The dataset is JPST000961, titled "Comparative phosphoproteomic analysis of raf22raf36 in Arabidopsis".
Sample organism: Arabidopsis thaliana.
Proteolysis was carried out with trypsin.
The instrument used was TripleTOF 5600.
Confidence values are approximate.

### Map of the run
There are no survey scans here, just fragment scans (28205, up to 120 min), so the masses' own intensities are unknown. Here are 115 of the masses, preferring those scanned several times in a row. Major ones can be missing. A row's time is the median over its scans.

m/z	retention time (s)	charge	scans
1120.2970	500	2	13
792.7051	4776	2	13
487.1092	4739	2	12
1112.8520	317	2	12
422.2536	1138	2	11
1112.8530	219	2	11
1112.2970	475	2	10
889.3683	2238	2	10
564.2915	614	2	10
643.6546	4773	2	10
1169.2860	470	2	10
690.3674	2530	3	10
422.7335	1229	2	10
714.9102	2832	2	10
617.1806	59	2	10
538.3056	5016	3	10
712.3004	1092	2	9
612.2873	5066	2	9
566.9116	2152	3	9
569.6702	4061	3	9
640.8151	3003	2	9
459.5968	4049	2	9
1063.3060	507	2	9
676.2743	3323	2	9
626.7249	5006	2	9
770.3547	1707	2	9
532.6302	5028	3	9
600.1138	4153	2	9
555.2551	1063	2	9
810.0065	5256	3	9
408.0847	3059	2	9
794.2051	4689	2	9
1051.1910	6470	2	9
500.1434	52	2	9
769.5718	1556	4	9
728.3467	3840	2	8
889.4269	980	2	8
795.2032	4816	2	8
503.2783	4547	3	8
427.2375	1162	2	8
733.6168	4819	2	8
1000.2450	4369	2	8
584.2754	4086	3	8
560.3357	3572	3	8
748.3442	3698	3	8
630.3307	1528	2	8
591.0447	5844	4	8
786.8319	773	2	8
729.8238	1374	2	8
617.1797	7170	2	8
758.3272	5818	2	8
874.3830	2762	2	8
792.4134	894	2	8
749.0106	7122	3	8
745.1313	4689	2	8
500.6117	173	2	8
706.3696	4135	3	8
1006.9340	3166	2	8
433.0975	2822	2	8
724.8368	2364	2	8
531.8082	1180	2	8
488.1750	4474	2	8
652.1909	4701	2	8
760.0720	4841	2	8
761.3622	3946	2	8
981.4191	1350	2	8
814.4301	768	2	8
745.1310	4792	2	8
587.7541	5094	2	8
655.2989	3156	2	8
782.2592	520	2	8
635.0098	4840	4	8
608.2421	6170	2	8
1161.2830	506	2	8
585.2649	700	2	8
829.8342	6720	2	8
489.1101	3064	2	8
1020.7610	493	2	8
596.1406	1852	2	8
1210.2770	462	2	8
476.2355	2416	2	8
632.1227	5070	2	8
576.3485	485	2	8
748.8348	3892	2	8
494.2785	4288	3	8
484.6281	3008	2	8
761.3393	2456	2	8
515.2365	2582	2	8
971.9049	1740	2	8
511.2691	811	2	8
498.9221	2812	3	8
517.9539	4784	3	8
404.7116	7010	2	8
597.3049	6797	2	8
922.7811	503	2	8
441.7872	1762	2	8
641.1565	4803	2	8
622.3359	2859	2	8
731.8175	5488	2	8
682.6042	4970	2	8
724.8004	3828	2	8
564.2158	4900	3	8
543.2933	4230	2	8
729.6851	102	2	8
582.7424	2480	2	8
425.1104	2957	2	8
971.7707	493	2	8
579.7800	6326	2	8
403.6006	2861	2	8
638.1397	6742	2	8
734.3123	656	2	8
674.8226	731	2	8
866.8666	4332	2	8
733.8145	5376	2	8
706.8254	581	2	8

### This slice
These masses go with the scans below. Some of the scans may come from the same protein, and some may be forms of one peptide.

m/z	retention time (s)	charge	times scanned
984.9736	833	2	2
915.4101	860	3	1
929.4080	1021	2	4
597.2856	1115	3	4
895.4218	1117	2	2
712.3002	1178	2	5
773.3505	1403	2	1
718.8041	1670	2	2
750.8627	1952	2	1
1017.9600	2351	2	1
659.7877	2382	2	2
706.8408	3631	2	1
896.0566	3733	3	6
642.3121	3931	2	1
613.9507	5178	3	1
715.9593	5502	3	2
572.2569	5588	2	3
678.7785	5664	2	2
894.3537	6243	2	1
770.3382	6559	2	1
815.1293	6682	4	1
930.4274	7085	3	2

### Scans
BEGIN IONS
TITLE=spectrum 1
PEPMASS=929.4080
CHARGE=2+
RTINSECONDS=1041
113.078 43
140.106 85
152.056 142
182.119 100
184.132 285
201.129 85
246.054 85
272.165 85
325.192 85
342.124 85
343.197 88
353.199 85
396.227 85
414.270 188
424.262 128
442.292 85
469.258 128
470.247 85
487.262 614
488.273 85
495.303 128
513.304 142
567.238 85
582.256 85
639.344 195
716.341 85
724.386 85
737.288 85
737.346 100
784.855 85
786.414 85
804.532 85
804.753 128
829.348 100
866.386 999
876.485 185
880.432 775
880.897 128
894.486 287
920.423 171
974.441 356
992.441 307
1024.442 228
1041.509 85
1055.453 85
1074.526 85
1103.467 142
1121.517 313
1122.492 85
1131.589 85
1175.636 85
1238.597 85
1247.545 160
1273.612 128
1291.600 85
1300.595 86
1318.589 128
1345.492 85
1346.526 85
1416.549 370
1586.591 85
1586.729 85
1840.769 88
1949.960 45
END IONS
Annotation: 487.262 [y5], 866.386 [y8 +PTT[Phospho]], 1024.442 [y10 +GT], 1121.517 [y11 +P], 1345.492 [y13 +GS[Phospho]], 1416.549 [y14 +A], 829.348 [y17^2+ +AAV], 272.165 [b3 +TVA], 343.197 [b4 +A], 513.304 [b6 +VA], 992.441 [b11], 469.258 [y5-H2O], 1103.467 [y11-H2O], 1247.545 [y13-H3PO4], 1318.589 [y14-H3PO4], 325.192 [b4-H2O], 424.262 [b5-H2O], 639.344 [b8-H3PO4], 894.486 [b11-H3PO4], 974.441 [b11-H2O], 880.432 [precursor-H3PO4^2+], 920.423 [precursor-H2O^2+]
Best hit: TVAAVAGS[Phospho]PGTPTT[Phospho]PGSAR
Certainty: 60%
Other possibilities: TVAAVAGS[Phospho]PGT[Phospho]PTTPGSAR (prob. 20%); TVAAVAGS[Phospho]PGTPT[Phospho]TPGSAR (prob. 10%); TVAAVAGS[Phospho]PGTPTTPGS[Phospho]AR (prob. 10%)
These differ only in where the modification sits.

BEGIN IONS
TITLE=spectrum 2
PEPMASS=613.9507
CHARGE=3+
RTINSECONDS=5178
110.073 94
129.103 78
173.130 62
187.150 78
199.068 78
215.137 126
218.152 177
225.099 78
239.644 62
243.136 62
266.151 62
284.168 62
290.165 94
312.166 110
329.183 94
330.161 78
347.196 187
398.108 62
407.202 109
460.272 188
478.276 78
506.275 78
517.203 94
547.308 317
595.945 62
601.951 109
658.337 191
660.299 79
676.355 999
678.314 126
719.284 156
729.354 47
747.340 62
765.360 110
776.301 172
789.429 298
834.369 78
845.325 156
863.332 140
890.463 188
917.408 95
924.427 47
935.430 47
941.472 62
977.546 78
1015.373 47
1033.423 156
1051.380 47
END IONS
Annotation: 218.152 [y2 +AK], 347.196 [y3 +E], 460.272 [y4 +I], 547.308 [y5 +S], 676.355 [y6 +E], 789.429 [y7 +L], 225.099 [b2 +HS], 719.284 [b6], 776.301 [b7 +G], 863.332 [b8 +S], 747.340 [b14^2+], 129.103 [y1-H2O], 329.183 [y3-H2O], 330.161 [y3-NH3], 658.337 [y6-H2O], 407.202 [b4-H3PO4], 506.275 [b5-H3PO4], 678.314 [b7-H3PO4], 765.360 [b8-H3PO4], 845.325 [b8-H2O], 517.203 [b10-H2O^2+], 243.136 [int. LE], 110.073 [H immonium]
Best hit: HSLS[Phospho]VDGSSTLESIEAK
Certainty: 90%
Other possibilities: HS[Phospho]LSVDGSSTLESIEAK (prob. 5%)
These differ only in where the modification sits.

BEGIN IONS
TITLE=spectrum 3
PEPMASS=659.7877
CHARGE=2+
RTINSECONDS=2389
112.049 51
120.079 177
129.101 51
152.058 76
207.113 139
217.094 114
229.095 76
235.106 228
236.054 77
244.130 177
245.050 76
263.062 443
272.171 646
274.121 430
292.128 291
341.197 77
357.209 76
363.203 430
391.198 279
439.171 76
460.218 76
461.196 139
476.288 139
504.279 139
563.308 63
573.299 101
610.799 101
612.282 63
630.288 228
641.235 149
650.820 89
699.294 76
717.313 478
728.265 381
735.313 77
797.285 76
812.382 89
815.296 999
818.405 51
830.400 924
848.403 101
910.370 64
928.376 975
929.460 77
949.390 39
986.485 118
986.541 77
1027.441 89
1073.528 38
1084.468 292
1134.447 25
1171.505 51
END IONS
Annotation: 272.171 [y2 +PR], 439.171 [y3 +S[Phospho]], 641.235 [y5 +SD], 728.265 [y6 +S], 815.296 [y7 +S], 928.376 [y8 +L], 1027.441 [y9 +V], 1084.468 [y10 +G], 1171.505 [y11 +S], 235.106 [b2 +FS], 292.128 [b3 +G], 391.198 [b4 +V], 504.279 [b5 +L], 341.197 [y3-H3PO4], 630.288 [y6-H3PO4], 717.313 [y7-H3PO4], 797.285 [y7-H2O], 830.400 [y8-H3PO4], 910.370 [y8-H2O], 929.460 [y9-H3PO4], 986.485 [y10-H3PO4], 1073.528 [y11-H3PO4], 217.094 [b2-H2O], 274.121 [b3-H2O], 573.299 [b6-H2O], 207.113 [a2], 363.203 [a4], 476.288 [a5], 610.799 [precursor-H3PO4^2+], 244.130 [int. SGV], 120.079 [F immonium]
Best hit: FSGVLSSSDS[Phospho]PR
Certainty: 99%

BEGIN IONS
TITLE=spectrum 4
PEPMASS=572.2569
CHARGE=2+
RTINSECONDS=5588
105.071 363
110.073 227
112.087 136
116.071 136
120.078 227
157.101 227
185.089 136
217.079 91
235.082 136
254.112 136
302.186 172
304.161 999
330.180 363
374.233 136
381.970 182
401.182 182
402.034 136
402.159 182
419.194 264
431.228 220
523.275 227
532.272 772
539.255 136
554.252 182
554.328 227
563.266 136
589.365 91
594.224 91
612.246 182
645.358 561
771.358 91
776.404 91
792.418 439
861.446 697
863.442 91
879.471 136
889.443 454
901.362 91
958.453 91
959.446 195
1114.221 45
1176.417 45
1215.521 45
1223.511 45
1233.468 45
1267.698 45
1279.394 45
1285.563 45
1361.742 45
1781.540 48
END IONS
Annotation: 304.161 [y2 +ER], 419.194 [y3 +D], 532.272 [y4 +L], 645.358 [y5 +I], 792.418 [y6 +F], 185.089 [b2 +SP], 612.246 [b5 +S[Phospho]FI], 402.159 [y3-NH3], 861.446 [y7-H3PO4], 431.228 [y7-H3PO4^2+], 254.112 [b3-H3PO4], 401.182 [b4-H3PO4], 594.224 [b5-H2O], 523.275 [precursor-H3PO4^2+], 112.087 [R-NH3 immonium], 120.078 [F immonium]
Best hit: SPS[Phospho]FILDER
Certainty: 95%

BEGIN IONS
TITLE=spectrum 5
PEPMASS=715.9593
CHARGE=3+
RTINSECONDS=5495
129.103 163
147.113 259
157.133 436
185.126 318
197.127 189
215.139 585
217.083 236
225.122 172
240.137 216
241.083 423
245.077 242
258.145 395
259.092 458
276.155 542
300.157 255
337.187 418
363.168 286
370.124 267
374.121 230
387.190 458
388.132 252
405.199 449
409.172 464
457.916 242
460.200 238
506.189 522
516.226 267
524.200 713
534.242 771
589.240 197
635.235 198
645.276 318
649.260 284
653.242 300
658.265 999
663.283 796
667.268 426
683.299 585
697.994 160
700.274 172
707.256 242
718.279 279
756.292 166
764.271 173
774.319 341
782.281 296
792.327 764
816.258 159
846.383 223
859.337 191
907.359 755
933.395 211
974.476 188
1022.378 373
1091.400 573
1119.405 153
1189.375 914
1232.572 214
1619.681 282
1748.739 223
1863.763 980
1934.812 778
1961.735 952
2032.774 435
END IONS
Annotation: 147.113 [y1 +K], 276.155 [y2 +E], 816.258 [y6], 859.337 [y13^2+], 1961.735 [y15 +DE], 2032.774 [y16 +A], 185.126 [b2 +LA], 300.157 [b3 +D], 129.103 [y1-H2O], 258.145 [y2-H2O], 460.200 [y4-H3PO4], 589.240 [y5-H3PO4], 718.279 [y6-H3PO4], 846.383 [y7-H3PO4], 974.476 [y8-H3PO4], 1232.572 [y10-H3PO4], 1619.681 [y13-H3PO4], 1748.739 [y14-H3PO4], 1863.763 [y15-H3PO4], 1934.812 [y16-H3PO4], 157.133 [a2], 683.299 [precursor-H3PO4^3+], 370.124 [int. EEE-H2O], 374.121 [int. DEE], 388.132 [int. EEE], 516.226 [int. EEEK]
Best hit: LADEEEEEEKKEEDS[Phospho]EK
Certainty: 99%

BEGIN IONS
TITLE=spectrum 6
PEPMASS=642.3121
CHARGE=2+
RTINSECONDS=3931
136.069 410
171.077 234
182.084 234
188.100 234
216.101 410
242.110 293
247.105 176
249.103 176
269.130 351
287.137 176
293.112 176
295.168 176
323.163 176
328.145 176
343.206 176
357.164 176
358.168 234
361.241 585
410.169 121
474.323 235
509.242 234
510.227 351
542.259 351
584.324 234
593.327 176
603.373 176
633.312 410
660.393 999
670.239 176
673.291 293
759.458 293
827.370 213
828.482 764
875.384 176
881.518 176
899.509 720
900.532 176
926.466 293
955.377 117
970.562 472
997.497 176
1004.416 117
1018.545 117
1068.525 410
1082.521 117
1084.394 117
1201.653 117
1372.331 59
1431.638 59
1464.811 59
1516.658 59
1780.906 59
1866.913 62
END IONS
Annotation: 361.241 [y3 +TLK], 474.323 [y4 +I], 603.373 [y5 +E], 660.393 [y6 +G], 759.458 [y7 +V], 926.466 [y8 +S[Phospho]], 997.497 [y9 +A], 1068.525 [y10 +A], 216.101 [b2 +NT], 287.137 [b3 +A], 358.168 [b4 +A], 828.482 [y8-H3PO4], 899.509 [y9-H3PO4], 970.562 [y10-H3PO4], 188.100 [a2], 593.327 [precursor-H3PO4^2+], 633.312 [precursor-H2O^2+]
Best hit: NTAAS[Phospho]VGEITLK
Certainty: 90%

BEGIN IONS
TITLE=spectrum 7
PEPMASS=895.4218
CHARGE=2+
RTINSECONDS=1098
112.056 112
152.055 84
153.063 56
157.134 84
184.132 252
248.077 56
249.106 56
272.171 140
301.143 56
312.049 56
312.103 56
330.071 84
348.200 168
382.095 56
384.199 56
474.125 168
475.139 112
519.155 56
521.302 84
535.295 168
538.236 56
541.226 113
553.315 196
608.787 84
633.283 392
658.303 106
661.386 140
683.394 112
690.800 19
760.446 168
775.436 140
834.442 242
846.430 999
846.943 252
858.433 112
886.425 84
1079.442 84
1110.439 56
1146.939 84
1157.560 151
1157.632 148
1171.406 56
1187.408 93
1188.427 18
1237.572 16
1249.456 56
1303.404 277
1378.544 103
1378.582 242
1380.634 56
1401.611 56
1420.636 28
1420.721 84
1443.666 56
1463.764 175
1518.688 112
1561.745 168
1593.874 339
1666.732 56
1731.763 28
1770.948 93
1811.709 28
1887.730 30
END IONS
Annotation: 272.171 [y2 +PR], 633.283 [y5 +PPS[Phospho]], 858.433 [y7 +PK], 1561.745 [y13], 553.315 [b5], 1518.688 [b13], 760.446 [y7-H3PO4], 1463.764 [y13-H3PO4], 1420.721 [b13-H3PO4], 886.425 [precursor-H2O^2+]
Best hit: LDAPRPTT[Phospho]PKPPS[Phospho]PR
Certainty: 80%
Other possibilities: LDAPRPT[Phospho]TPKPPS[Phospho]PR (prob. 10%)
These differ only in where the modification sits.

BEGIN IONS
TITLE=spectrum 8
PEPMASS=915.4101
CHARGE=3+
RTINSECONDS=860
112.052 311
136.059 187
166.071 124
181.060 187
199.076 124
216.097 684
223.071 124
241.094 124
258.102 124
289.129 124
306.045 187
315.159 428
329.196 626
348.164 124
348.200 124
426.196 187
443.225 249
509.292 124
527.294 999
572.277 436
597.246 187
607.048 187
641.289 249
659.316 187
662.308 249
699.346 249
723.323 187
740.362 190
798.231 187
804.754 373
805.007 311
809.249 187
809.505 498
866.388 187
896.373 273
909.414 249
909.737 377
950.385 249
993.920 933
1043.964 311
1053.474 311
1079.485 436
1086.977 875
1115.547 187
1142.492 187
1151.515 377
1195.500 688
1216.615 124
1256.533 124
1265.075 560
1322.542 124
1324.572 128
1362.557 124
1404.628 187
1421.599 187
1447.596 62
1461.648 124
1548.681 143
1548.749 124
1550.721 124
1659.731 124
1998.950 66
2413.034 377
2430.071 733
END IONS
Annotation: 329.196 [y3 +PGR], 527.294 [y5 +PT], 896.373 [y8 +S[Phospho]TT], 1195.500 [y11 +PDS], 662.308 [y12^2+ +K], 993.920 [y18^2+], 1086.977 [y20^2+ +SV], 1151.515 [y21^2+ +E], 2430.071 [y22 +Q], 1265.075 [y23^2+ +V], 216.097 [b2 +SQ], 443.225 [b4 +VQ], 572.277 [b5 +E], 1322.542 [b12], 1421.599 [b13 +V], 509.292 [y5-H2O], 1404.628 [y13-H2O], 1142.492 [y21-H2O^2+], 2413.034 [y22-NH3], 1256.533 [y23-NH3^2+], 426.196 [b4-NH3], 641.289 [b6-H2O], 740.362 [b7-H2O], 909.414 [precursor-H2O^3+], 909.737 [precursor-NH3^3+]
Best hit: SQVQESVSNDTM[Oxidation]VKPDSS[Phospho]TTPTPGR
Certainty: 30%
Other possibilities: SQVQESVSNDTM[Oxidation]VKPDSSTT[Phospho]PTPGR (prob. 30%); SQVQESVSNDTM[Oxidation]VKPDS[Phospho]STTPTPGR (prob. 15%); SQVQESVSNDTM[Oxidation]VKPDSST[Phospho]TPTPGR (prob. 10%)
These differ only in where the modification sits.

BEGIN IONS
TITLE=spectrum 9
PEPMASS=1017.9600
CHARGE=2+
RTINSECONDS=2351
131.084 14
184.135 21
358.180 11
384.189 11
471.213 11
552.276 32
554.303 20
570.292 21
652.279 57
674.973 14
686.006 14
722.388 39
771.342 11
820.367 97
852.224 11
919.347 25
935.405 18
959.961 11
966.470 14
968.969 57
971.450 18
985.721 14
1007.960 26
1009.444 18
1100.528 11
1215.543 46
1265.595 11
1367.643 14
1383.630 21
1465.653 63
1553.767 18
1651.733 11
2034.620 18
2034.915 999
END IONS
Annotation: 652.279 [y5], 820.367 [y7 +PA], 935.405 [y8 +D], 1465.653 [y14], 1651.733 [y16 +SV], 384.189 [b4], 471.213 [b5 +S], 570.292 [b6 +V], 1100.528 [b12], 1215.543 [b13 +D], 1383.630 [b15 +PA], 358.180 [y3-H3PO4], 554.303 [y5-H3PO4], 722.388 [y7-H3PO4], 966.470 [y9-H3PO4], 1367.643 [y14-H3PO4], 1553.767 [y16-H3PO4], 552.276 [b6-H2O], 968.969 [precursor-H3PO4^2+], 1009.444 [precursor-NH3^2+], 2034.915 [precursor]
Best hit: SPAQSVSGGSLEDPAPVNS[Phospho]R
Certainty: 90%

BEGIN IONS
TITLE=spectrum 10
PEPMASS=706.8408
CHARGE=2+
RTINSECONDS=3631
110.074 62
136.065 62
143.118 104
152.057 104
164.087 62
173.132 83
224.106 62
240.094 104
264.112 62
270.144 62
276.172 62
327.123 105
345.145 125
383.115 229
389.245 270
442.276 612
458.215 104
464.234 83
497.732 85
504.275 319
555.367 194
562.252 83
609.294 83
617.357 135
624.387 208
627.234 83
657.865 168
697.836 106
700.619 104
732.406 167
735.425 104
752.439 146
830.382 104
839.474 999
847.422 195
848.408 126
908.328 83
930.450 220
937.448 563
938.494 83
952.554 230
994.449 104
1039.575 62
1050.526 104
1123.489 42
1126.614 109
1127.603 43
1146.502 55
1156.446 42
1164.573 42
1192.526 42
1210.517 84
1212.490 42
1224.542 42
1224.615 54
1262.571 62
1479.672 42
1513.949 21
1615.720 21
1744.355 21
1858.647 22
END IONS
Annotation: 442.276 [y4], 555.367 [y5 +L], 937.448 [y8 +SQS[Phospho]], 1050.526 [y9 +I], 1224.615 [y11 +SS], 624.387 [y6-H3PO4], 752.439 [y7-H3PO4], 839.474 [y8-H3PO4], 952.554 [y9-H3PO4], 1039.575 [y10-H3PO4], 1126.614 [y11-H3PO4], 345.145 [b4-H2O], 657.865 [precursor-H3PO4^2+], 697.836 [precursor-H2O^2+]
Best hit: TSSSISQS[Phospho]LPLGR
Certainty: 99%

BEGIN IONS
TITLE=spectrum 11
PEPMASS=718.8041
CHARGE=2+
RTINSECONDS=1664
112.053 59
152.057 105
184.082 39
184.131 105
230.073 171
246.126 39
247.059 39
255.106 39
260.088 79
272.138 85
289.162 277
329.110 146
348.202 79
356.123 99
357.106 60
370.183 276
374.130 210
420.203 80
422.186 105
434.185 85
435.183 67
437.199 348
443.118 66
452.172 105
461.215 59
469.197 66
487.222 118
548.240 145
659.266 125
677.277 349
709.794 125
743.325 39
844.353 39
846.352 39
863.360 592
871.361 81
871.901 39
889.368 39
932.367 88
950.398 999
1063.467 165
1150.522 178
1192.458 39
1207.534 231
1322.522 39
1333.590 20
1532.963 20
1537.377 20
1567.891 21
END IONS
Annotation: 289.162 [y2 +NR], 461.215 [y4 +GD], 548.240 [y5 +S], 677.277 [y6 +E], 863.360 [y7 +W], 950.398 [y8 +S], 1063.467 [y9 +L], 1150.522 [y10 +S], 1207.534 [y11 +G], 230.073 [b2 +ND], 374.130 [b4 +GS], 487.222 [b5 +L], 889.368 [b8 +SWE], 272.138 [y2-NH3], 659.266 [y6-H2O], 846.352 [y7-NH3], 932.367 [y8-H2O], 356.123 [b4-H2O], 357.106 [b4-NH3], 469.197 [b5-H2O], 871.361 [b8-H2O], 709.794 [precursor-H2O^2+], 260.088 [int. DGS]
Best hit: NDGSLSWESGDNR
Certainty: 99%

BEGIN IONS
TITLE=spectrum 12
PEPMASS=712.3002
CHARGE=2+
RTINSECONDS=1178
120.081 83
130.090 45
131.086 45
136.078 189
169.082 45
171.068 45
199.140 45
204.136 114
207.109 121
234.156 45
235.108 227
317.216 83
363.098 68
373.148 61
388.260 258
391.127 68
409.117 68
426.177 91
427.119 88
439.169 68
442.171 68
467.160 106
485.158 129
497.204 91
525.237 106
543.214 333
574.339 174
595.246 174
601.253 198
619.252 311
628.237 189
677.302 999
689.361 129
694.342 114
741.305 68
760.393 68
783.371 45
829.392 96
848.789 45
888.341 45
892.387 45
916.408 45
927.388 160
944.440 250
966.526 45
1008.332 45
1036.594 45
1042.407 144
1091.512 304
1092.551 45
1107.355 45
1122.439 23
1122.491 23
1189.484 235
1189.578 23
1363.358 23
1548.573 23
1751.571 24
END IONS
Annotation: 204.136 [y2 +GK], 317.216 [y3 +L], 388.260 [y4 +A], 574.339 [y5 +W], 689.361 [y6 +D], 760.393 [y7 +A], 927.388 [y8 +S[Phospho]], 1042.407 [y9 +D], 1189.484 [y10 +F], 595.246 [y10^2+], 235.108 [b2 +AY], 497.204 [b4 +FD], 944.440 [y9-H3PO4], 1091.512 [y10-H3PO4], 1122.491 [b10-H3PO4], 207.109 [a2], 373.148 [int. ADW], 120.081 [F immonium], 136.078 [Y immonium]
Best hit: AYFDS[Phospho]ADWALGK
Certainty: 99%

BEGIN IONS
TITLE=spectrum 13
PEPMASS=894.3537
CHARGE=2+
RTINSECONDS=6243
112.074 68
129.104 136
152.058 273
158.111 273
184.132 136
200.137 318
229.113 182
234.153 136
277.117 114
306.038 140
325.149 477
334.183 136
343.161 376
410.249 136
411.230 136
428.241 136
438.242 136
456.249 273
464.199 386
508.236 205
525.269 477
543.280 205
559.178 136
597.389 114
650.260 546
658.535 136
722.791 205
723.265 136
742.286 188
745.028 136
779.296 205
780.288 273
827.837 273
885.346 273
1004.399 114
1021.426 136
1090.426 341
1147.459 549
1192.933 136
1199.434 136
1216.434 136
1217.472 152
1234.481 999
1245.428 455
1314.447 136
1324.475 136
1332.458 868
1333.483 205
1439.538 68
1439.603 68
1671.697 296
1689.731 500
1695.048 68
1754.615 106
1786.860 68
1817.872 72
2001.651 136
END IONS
Annotation: 464.199 [y4], 650.260 [y6 +GE], 779.296 [y7 +E], 1021.426 [y9 +QN], 1245.428 [y11 +GS[Phospho]], 1332.458 [y12 +S], 723.265 [y13^2+ +I], 780.288 [y14^2+ +N], 343.161 [b3 +EVN], 456.249 [b4 +I], 543.280 [b5 +S], 1439.538 [b13], 129.104 [y1-H2O], 1004.399 [y9-NH3], 1090.426 [y10-H3PO4], 1147.459 [y11-H3PO4], 1234.481 [y12-H3PO4], 1314.447 [y12-H2O], 325.149 [b3-H2O], 438.242 [b4-H2O], 525.269 [b5-H2O], 885.346 [precursor-H2O^2+]
Best hit: EVNISGS[Phospho]QNEGEDDSK
Certainty: 99%

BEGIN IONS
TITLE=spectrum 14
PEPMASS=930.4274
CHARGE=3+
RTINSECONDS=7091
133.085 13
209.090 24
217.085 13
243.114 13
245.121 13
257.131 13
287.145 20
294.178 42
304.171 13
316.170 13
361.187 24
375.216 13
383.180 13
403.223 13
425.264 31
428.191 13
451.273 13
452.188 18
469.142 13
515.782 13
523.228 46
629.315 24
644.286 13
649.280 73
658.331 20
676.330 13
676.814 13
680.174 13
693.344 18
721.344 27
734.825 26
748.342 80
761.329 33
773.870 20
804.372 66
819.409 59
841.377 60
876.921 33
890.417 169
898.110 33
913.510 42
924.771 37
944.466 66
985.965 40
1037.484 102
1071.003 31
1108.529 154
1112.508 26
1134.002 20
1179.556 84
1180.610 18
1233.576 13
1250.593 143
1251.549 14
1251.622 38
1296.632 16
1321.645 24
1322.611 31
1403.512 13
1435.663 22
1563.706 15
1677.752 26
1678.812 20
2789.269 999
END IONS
Annotation: 649.280 [y5], 748.342 [y6 +V], 890.417 [y8 +AA], 1037.484 [y9 +F], 1108.529 [y10 +A], 1179.556 [y11 +A], 1250.593 [y12 +A], 1321.645 [y13 +A], 1435.663 [y14 +N], 1677.752 [y16 +NQ], 944.466 [y18^2+ +PI], 1134.002 [y21^2+ +PTT[Phospho]], 721.344 [b6], 1112.508 [b9 +T[Phospho]PI], 734.825 [b12^2+ +NQN], 841.377 [b15^2+ +AAA], 985.965 [b18^2+ +AFA], 1071.003 [b20^2+ +AV], 1233.576 [y12-NH3], 773.870 [y15-NH3^2+], 425.264 [b4-H3PO4], 804.372 [b7-H3PO4], 761.329 [b13-H2O^2+], 693.344 [a6], 2789.269 [precursor], 361.187 [int. AAAF], 428.191 [int. NQNA]
Best hit: KRS[Phospho]APTT[Phospho]PINQNAAAAFAAVSEEER
Certainty: 65%
Other possibilities: KRS[Phospho]APT[Phospho]TPINQNAAAAFAAVSEEER (prob. 20%); KRSAPT[Phospho]T[Phospho]PINQNAAAAFAAVSEEER (prob. 10%)
These differ only in where the modification sits.

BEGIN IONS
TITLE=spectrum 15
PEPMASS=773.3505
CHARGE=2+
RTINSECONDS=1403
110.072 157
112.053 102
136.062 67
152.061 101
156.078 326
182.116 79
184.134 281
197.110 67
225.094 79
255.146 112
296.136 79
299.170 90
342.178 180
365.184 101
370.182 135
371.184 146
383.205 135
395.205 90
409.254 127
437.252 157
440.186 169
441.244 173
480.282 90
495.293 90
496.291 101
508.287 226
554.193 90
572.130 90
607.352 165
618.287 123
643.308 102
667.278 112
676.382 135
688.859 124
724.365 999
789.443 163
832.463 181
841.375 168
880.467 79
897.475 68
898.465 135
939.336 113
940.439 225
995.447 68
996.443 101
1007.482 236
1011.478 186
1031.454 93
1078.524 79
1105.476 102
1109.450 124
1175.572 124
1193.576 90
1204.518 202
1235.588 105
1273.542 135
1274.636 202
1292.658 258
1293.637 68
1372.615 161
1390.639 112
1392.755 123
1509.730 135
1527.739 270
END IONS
Annotation: 156.078 [y1 +H], 255.146 [y2 +V], 342.178 [y3 +S], 441.244 [y4 +V], 643.308 [y6 +SD], 939.336 [y8 +S[Phospho]E], 1109.450 [y10 +AV], 667.278 [y12^2+ +SH], 437.252 [b4], 508.287 [b5 +A], 607.352 [b6 +V], 1105.476 [b10], 1204.518 [b11 +V], 1390.639 [b13 +SV], 841.375 [y8-H3PO4], 940.439 [y9-H3PO4], 1011.478 [y10-H3PO4], 1235.588 [y12-H3PO4], 618.287 [y12-H3PO4^2+], 676.382 [b7-H3PO4], 1007.482 [b10-H3PO4], 1193.576 [b12-H3PO4], 1273.542 [b12-H2O], 1292.658 [b13-H3PO4], 1372.615 [b13-H2O], 409.254 [a4], 724.365 [precursor-H3PO4^2+], 296.136 [int. SHA], 395.205 [int. SHAV], 110.072 [H immonium]
Best hit: VLSHAVS[Phospho]ESDVSVH
Certainty: 95%

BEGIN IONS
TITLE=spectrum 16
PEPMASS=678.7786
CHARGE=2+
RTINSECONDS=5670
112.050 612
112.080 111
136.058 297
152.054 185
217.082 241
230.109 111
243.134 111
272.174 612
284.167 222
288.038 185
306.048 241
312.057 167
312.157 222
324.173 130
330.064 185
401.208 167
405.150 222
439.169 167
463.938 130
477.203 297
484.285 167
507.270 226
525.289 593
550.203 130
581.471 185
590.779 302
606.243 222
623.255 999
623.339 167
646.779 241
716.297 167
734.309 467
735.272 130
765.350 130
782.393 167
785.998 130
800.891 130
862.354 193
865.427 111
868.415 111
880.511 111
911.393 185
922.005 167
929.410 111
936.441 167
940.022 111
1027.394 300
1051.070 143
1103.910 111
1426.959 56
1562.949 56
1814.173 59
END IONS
Annotation: 272.174 [y2 +PR], 439.169 [y3 +S[Phospho]], 623.255 [y5 +PS], 1027.394 [y8 +M[Oxidation]EQ], 217.082 [b2 +DT], 477.203 [b4 +IM[Oxidation]], 606.243 [b5 +E], 734.309 [b6 +Q], 782.393 [y7-H3PO4], 862.354 [y7-H2O], 929.410 [y8-H3PO4], 312.157 [b3-H2O], 716.297 [b6-H2O], 646.779 [precursor-CH4SO^2+]
Best hit: DTIM[Oxidation]EQPSS[Phospho]PR
Certainty: 95%

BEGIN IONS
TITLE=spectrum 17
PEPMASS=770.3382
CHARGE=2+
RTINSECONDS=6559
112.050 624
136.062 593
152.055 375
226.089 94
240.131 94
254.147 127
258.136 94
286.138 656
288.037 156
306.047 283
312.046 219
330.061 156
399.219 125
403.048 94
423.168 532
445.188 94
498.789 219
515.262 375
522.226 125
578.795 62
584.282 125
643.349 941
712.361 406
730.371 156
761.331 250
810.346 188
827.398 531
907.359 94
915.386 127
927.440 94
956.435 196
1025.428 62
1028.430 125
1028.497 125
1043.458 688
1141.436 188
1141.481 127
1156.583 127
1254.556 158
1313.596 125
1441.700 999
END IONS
Annotation: 643.349 [y6], 810.346 [y7 +S[Phospho]], 1141.436 [y10 +SED], 286.138 [b3 +ADV], 399.219 [b4 +L], 712.361 [y7-H3PO4], 827.398 [y8-H3PO4], 907.359 [y8-H2O], 956.435 [y9-H3PO4], 1043.458 [y10-H3PO4], 761.331 [precursor-H2O^2+], 445.188 [int. LSED]
Best hit: ADVLSEDS[Phospho]PGEGRK
Certainty: 90%

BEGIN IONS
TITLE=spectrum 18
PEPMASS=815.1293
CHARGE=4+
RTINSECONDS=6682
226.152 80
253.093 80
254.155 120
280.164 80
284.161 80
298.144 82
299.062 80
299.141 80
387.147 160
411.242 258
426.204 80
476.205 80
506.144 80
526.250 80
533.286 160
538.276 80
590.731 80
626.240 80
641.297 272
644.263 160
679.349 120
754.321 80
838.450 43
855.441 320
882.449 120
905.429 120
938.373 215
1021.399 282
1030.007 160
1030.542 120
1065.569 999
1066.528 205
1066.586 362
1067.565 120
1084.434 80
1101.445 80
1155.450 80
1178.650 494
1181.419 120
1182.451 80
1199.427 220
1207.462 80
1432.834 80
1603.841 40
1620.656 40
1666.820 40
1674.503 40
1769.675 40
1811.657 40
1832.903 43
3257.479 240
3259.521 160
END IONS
Annotation: 411.242 [y3 +HVR], 641.297 [y5 +DD], 855.441 [y7 +TI], 1065.569 [y9 +PI], 533.286 [y9^2+], 1178.650 [y10 +L], 1603.841 [y15], 1030.007 [y20^2+], 938.373 [b8], 1199.427 [b10 +TC[Carbamidomethyl]], 1769.675 [b16], 644.263 [b6-H3PO4], 1021.399 [b9-H2O], 1101.445 [b10-H3PO4], 1181.419 [b10-H2O], 3257.479 [precursor], 253.093 [int. DH]
Best hit: ESDRSS[Phospho]PVTC[Carbamidomethyl]PEASADGPGVLPITIDDHVR
Certainty: 60%
Other possibilities: ESDRS[Phospho]SPVTC[Carbamidomethyl]PEASADGPGVLPITIDDHVR (prob. 15%); ES[Phospho]DRSSPVTC[Carbamidomethyl]PEASADGPGVLPITIDDHVR (prob. 10%)
These differ only in where the modification sits.

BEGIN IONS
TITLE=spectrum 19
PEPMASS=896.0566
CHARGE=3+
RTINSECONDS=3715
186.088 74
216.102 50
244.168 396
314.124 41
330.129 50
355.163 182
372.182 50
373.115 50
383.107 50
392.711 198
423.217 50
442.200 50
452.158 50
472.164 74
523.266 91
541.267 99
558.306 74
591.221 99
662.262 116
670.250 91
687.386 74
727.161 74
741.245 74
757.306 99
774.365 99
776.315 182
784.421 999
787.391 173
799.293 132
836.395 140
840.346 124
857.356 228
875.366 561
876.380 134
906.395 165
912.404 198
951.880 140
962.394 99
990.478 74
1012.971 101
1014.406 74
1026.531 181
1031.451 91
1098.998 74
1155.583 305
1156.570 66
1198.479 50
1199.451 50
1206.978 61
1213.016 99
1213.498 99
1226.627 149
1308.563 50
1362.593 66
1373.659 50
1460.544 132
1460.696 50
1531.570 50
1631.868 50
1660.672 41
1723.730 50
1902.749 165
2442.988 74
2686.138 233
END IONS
Annotation: 244.168 [y2 +PK], 784.421 [y7], 392.711 [y7^2+], 1026.531 [y9 +EL], 1155.583 [y10 +E], 1226.627 [y11 +A], 1373.659 [y12 +M[Oxidation]], 1460.696 [y13 +S], 906.395 [y16^2+ +SS[Phospho]P], 1098.998 [y20^2+], 591.221 [b6], 662.262 [b7 +A], 776.315 [b8 +N], 875.366 [b9 +V], 962.394 [b10 +S], 1460.544 [b14], 1531.570 [b15 +A], 1902.749 [b18 +EEL], 2442.988 [b23], 472.164 [b5-H2O], 857.356 [b9-H2O], 2686.138 [precursor], 186.088 [int. AN], 330.129 [int. AEE], 355.163 [int. PEQ]
Best hit: TSGDETANVSS[Phospho]PSM[Oxidation]AEELPEQSVPK
Certainty: 95%

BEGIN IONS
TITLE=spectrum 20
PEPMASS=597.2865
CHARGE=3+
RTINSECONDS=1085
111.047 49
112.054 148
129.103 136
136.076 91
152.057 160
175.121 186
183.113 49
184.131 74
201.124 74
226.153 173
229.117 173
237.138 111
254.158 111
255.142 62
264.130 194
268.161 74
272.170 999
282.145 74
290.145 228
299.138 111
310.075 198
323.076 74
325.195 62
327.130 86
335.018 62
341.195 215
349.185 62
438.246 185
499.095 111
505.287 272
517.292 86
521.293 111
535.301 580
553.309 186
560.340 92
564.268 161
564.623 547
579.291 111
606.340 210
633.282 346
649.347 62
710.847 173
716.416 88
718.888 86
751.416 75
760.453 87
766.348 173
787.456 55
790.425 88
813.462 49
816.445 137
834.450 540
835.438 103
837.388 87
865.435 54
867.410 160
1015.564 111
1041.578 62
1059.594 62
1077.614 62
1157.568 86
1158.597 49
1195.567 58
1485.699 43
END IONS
Annotation: 175.121 [y1 +R], 272.170 [y2 +P], 633.282 [y5 +PPS[Phospho]], 229.117 [b2 +LD], 553.309 [b5 +APR], 751.416 [b7 +PT], 1157.568 [b10 +T[Phospho]PK], 579.291 [b10^2+], 255.142 [y2-NH3], 341.195 [y3-H3PO4], 438.246 [y4-H3PO4], 760.453 [y7-H3PO4], 282.145 [b3-H2O], 535.301 [b5-H2O], 834.450 [b8-H3PO4], 1059.594 [b10-H3PO4], 710.847 [b13-H3PO4^2+], 201.124 [a2], 564.623 [precursor-H3PO4^3+], 226.153 [int. PK]
Best hit: LDAPRPTT[Phospho]PKPPS[Phospho]PR
Certainty: 95%

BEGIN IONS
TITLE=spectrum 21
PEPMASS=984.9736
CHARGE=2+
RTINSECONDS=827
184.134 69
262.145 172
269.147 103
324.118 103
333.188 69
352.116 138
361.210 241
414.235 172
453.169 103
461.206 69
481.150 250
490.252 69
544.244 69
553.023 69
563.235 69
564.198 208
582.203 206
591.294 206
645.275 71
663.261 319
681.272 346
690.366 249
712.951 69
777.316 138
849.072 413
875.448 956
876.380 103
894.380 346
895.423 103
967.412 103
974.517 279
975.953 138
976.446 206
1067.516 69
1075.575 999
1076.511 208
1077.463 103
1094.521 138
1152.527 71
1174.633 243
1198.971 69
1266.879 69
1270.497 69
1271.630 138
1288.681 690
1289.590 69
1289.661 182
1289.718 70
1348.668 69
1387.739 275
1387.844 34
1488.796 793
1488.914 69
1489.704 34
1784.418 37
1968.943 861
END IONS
Annotation: 262.145 [y2 +DK], 361.210 [y3 +V], 490.252 [y4 +E], 591.294 [y5 +T], 690.366 [y6 +V], 875.448 [y8 +GQ], 974.517 [y9 +V], 1075.575 [y10 +T], 1174.633 [y11 +V], 1288.681 [y12 +N], 1387.739 [y13 +V], 1488.796 [y14 +T], 352.116 [b3 +C[Trioxidation]SL], 582.203 [b5 +ET], 681.272 [b6 +V], 894.380 [b8 +NV], 1094.521 [b10 +TV], 1271.630 [y12-NH3], 564.198 [b5-H2O], 663.261 [b6-H2O], 777.316 [b7-H2O], 876.380 [b8-H2O], 1076.511 [b10-H2O], 1077.463 [b10-NH3], 324.118 [a3], 975.953 [precursor-H2O^2+], 976.446 [precursor-NH3^2+], 1968.943 [precursor], 414.235 [int. TVNV]
Best hit: C[Trioxidation]SLETVNVTVGQVTEVDK
Certainty: 85%
Other possibilities: none of these (prob. 15%)

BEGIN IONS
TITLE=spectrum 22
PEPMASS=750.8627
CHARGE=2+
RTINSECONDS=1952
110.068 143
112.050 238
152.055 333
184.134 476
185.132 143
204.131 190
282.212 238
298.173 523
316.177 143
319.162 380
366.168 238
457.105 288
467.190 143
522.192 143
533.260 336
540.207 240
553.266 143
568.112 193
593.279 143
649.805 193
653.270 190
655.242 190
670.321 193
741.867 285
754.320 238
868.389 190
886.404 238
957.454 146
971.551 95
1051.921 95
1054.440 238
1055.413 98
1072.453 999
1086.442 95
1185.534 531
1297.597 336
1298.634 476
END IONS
Annotation: 204.131 [y2 +GK], 319.162 [y3 +D], 533.260 [y5 +DV], 670.321 [y6 +H], 886.404 [y8 +SE], 1072.453 [y10 +DA], 1185.534 [y11 +I], 593.279 [y11^2+], 1298.634 [y12 +L], 649.805 [y12^2+], 1297.597 [b12], 868.389 [y8-H2O], 1054.440 [y10-H2O], 1055.413 [y10-NH3], 298.173 [b3-H2O], 741.867 [precursor-H2O^2+], 467.190 [int. HDVD]
Best hit: TTLIDASEHDVDGK
Certainty: 99%

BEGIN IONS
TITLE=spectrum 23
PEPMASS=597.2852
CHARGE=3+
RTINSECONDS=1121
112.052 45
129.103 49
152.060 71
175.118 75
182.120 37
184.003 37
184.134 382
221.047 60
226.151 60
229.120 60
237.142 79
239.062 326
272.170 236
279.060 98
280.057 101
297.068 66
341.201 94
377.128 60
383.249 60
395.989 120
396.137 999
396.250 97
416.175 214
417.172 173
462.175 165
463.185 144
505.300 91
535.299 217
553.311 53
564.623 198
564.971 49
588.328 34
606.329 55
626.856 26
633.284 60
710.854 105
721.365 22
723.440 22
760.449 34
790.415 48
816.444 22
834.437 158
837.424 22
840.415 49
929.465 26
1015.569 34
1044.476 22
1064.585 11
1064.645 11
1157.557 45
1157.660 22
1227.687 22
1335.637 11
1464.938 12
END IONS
The same precursor as scan 20. Shared peaks include that scan's b2, b5, b10, y1, y2 and y5.
Annotation: 175.118 [y1 +R], 272.170 [y2 +P], 633.284 [y5 +PPS[Phospho]], 229.120 [b2 +LD], 553.311 [b5 +APR], 1157.557 [b10], 760.449 [y7-H3PO4], 840.415 [y7-H2O], 535.299 [b5-H2O], 834.437 [b8-H3PO4], 710.854 [b13-H3PO4^2+], 564.623 [precursor-H3PO4^3+]
Best hit: LDAPRPTT[Phospho]PKPPS[Phospho]PR
Certainty: 70%
Other possibilities: LDAPRPT[Phospho]TPKPPS[Phospho]PR (prob. 20%)
These differ only in where the modification sits.

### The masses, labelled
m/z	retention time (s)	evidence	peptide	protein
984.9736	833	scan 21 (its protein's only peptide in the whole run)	C[Trioxidation]SLETVNVTVGQVTEVDK	At5g16400 (rests on one peptide)
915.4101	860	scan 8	SQVQESVSNDTM[Oxidation]VKPDSS[Phospho]TTPTPGR (site uncertain)	PHOT2
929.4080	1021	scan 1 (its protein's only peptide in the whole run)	TVAAVAGS[Phospho]PGTPTT[Phospho]PGSAR (site uncertain)	DRMH1 (rests on one peptide)
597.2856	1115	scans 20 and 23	LDAPRPTT[Phospho]PKPPS[Phospho]PR	IQD14
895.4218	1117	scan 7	LDAPRPTT[Phospho]PKPPS[Phospho]PR (site uncertain)	IQD14
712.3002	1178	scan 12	AYFDS[Phospho]ADWALGK	MHJ24.11
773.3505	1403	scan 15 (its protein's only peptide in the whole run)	VLSHAVS[Phospho]ESDVSVH	GAD1 (rests on one peptide)
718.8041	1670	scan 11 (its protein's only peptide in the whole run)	NDGSLSWESGDNR	GWD3 (rests on one peptide)
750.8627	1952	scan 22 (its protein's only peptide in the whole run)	TTLIDASEHDVDGK	PPL1 (rests on one peptide)
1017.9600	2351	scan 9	SPAQSVSGGSLEDPAPVNS[Phospho]R	Uncharacterized protein (A0A5S9XIU0)
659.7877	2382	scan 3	FSGVLSSSDS[Phospho]PR	ATG13A
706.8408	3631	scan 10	TSSSISQS[Phospho]LPLGR	ATG13A
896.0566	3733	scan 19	TSGDETANVSS[Phospho]PSM[Oxidation]AEELPEQSVPK	PDS5C
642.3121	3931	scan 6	NTAAS[Phospho]VGEITLK	PSBO1 (or a close relative)
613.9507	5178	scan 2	HSLS[Phospho]VDGSSTLESIEAK (site uncertain)	BZIP18
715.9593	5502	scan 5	LADEEEEEEKKEEDS[Phospho]EK	DEK3
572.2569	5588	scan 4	SPS[Phospho]FILDER	Translation initiation factor eIF2B subunit alpha (A0A1P8AVS2)
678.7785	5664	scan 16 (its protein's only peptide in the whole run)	DTIM[Oxidation]EQPSS[Phospho]PR	JMJ18 (rests on one peptide)
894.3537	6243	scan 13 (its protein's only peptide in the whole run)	EVNISGS[Phospho]QNEGEDDSK	hypothetical protein (A0A7G2DXR5) (rests on one peptide)
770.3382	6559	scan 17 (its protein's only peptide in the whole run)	ADVLSEDS[Phospho]PGEGRK	Dentin sialophosphoprotein-like protein (Q9M1S4) (rests on one peptide)
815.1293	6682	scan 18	ESDRSS[Phospho]PVTC[Carbamidomethyl]PEASADGPGVLPITIDDHVR (site uncertain)	GBF-interacting protein 1 N-terminal domain-containing protein (Q9LVK1)
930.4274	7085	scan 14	KRS[Phospho]APTT[Phospho]PINQNAAAAFAAVSEEER (site uncertain)	PCK1

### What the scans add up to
- Scans 3 and 10: 2 peptides of Autophagy-related protein 13a (ATG13A, Q9SCK0). These scans cover residues 449-460 and 506-518 of its 603 residues.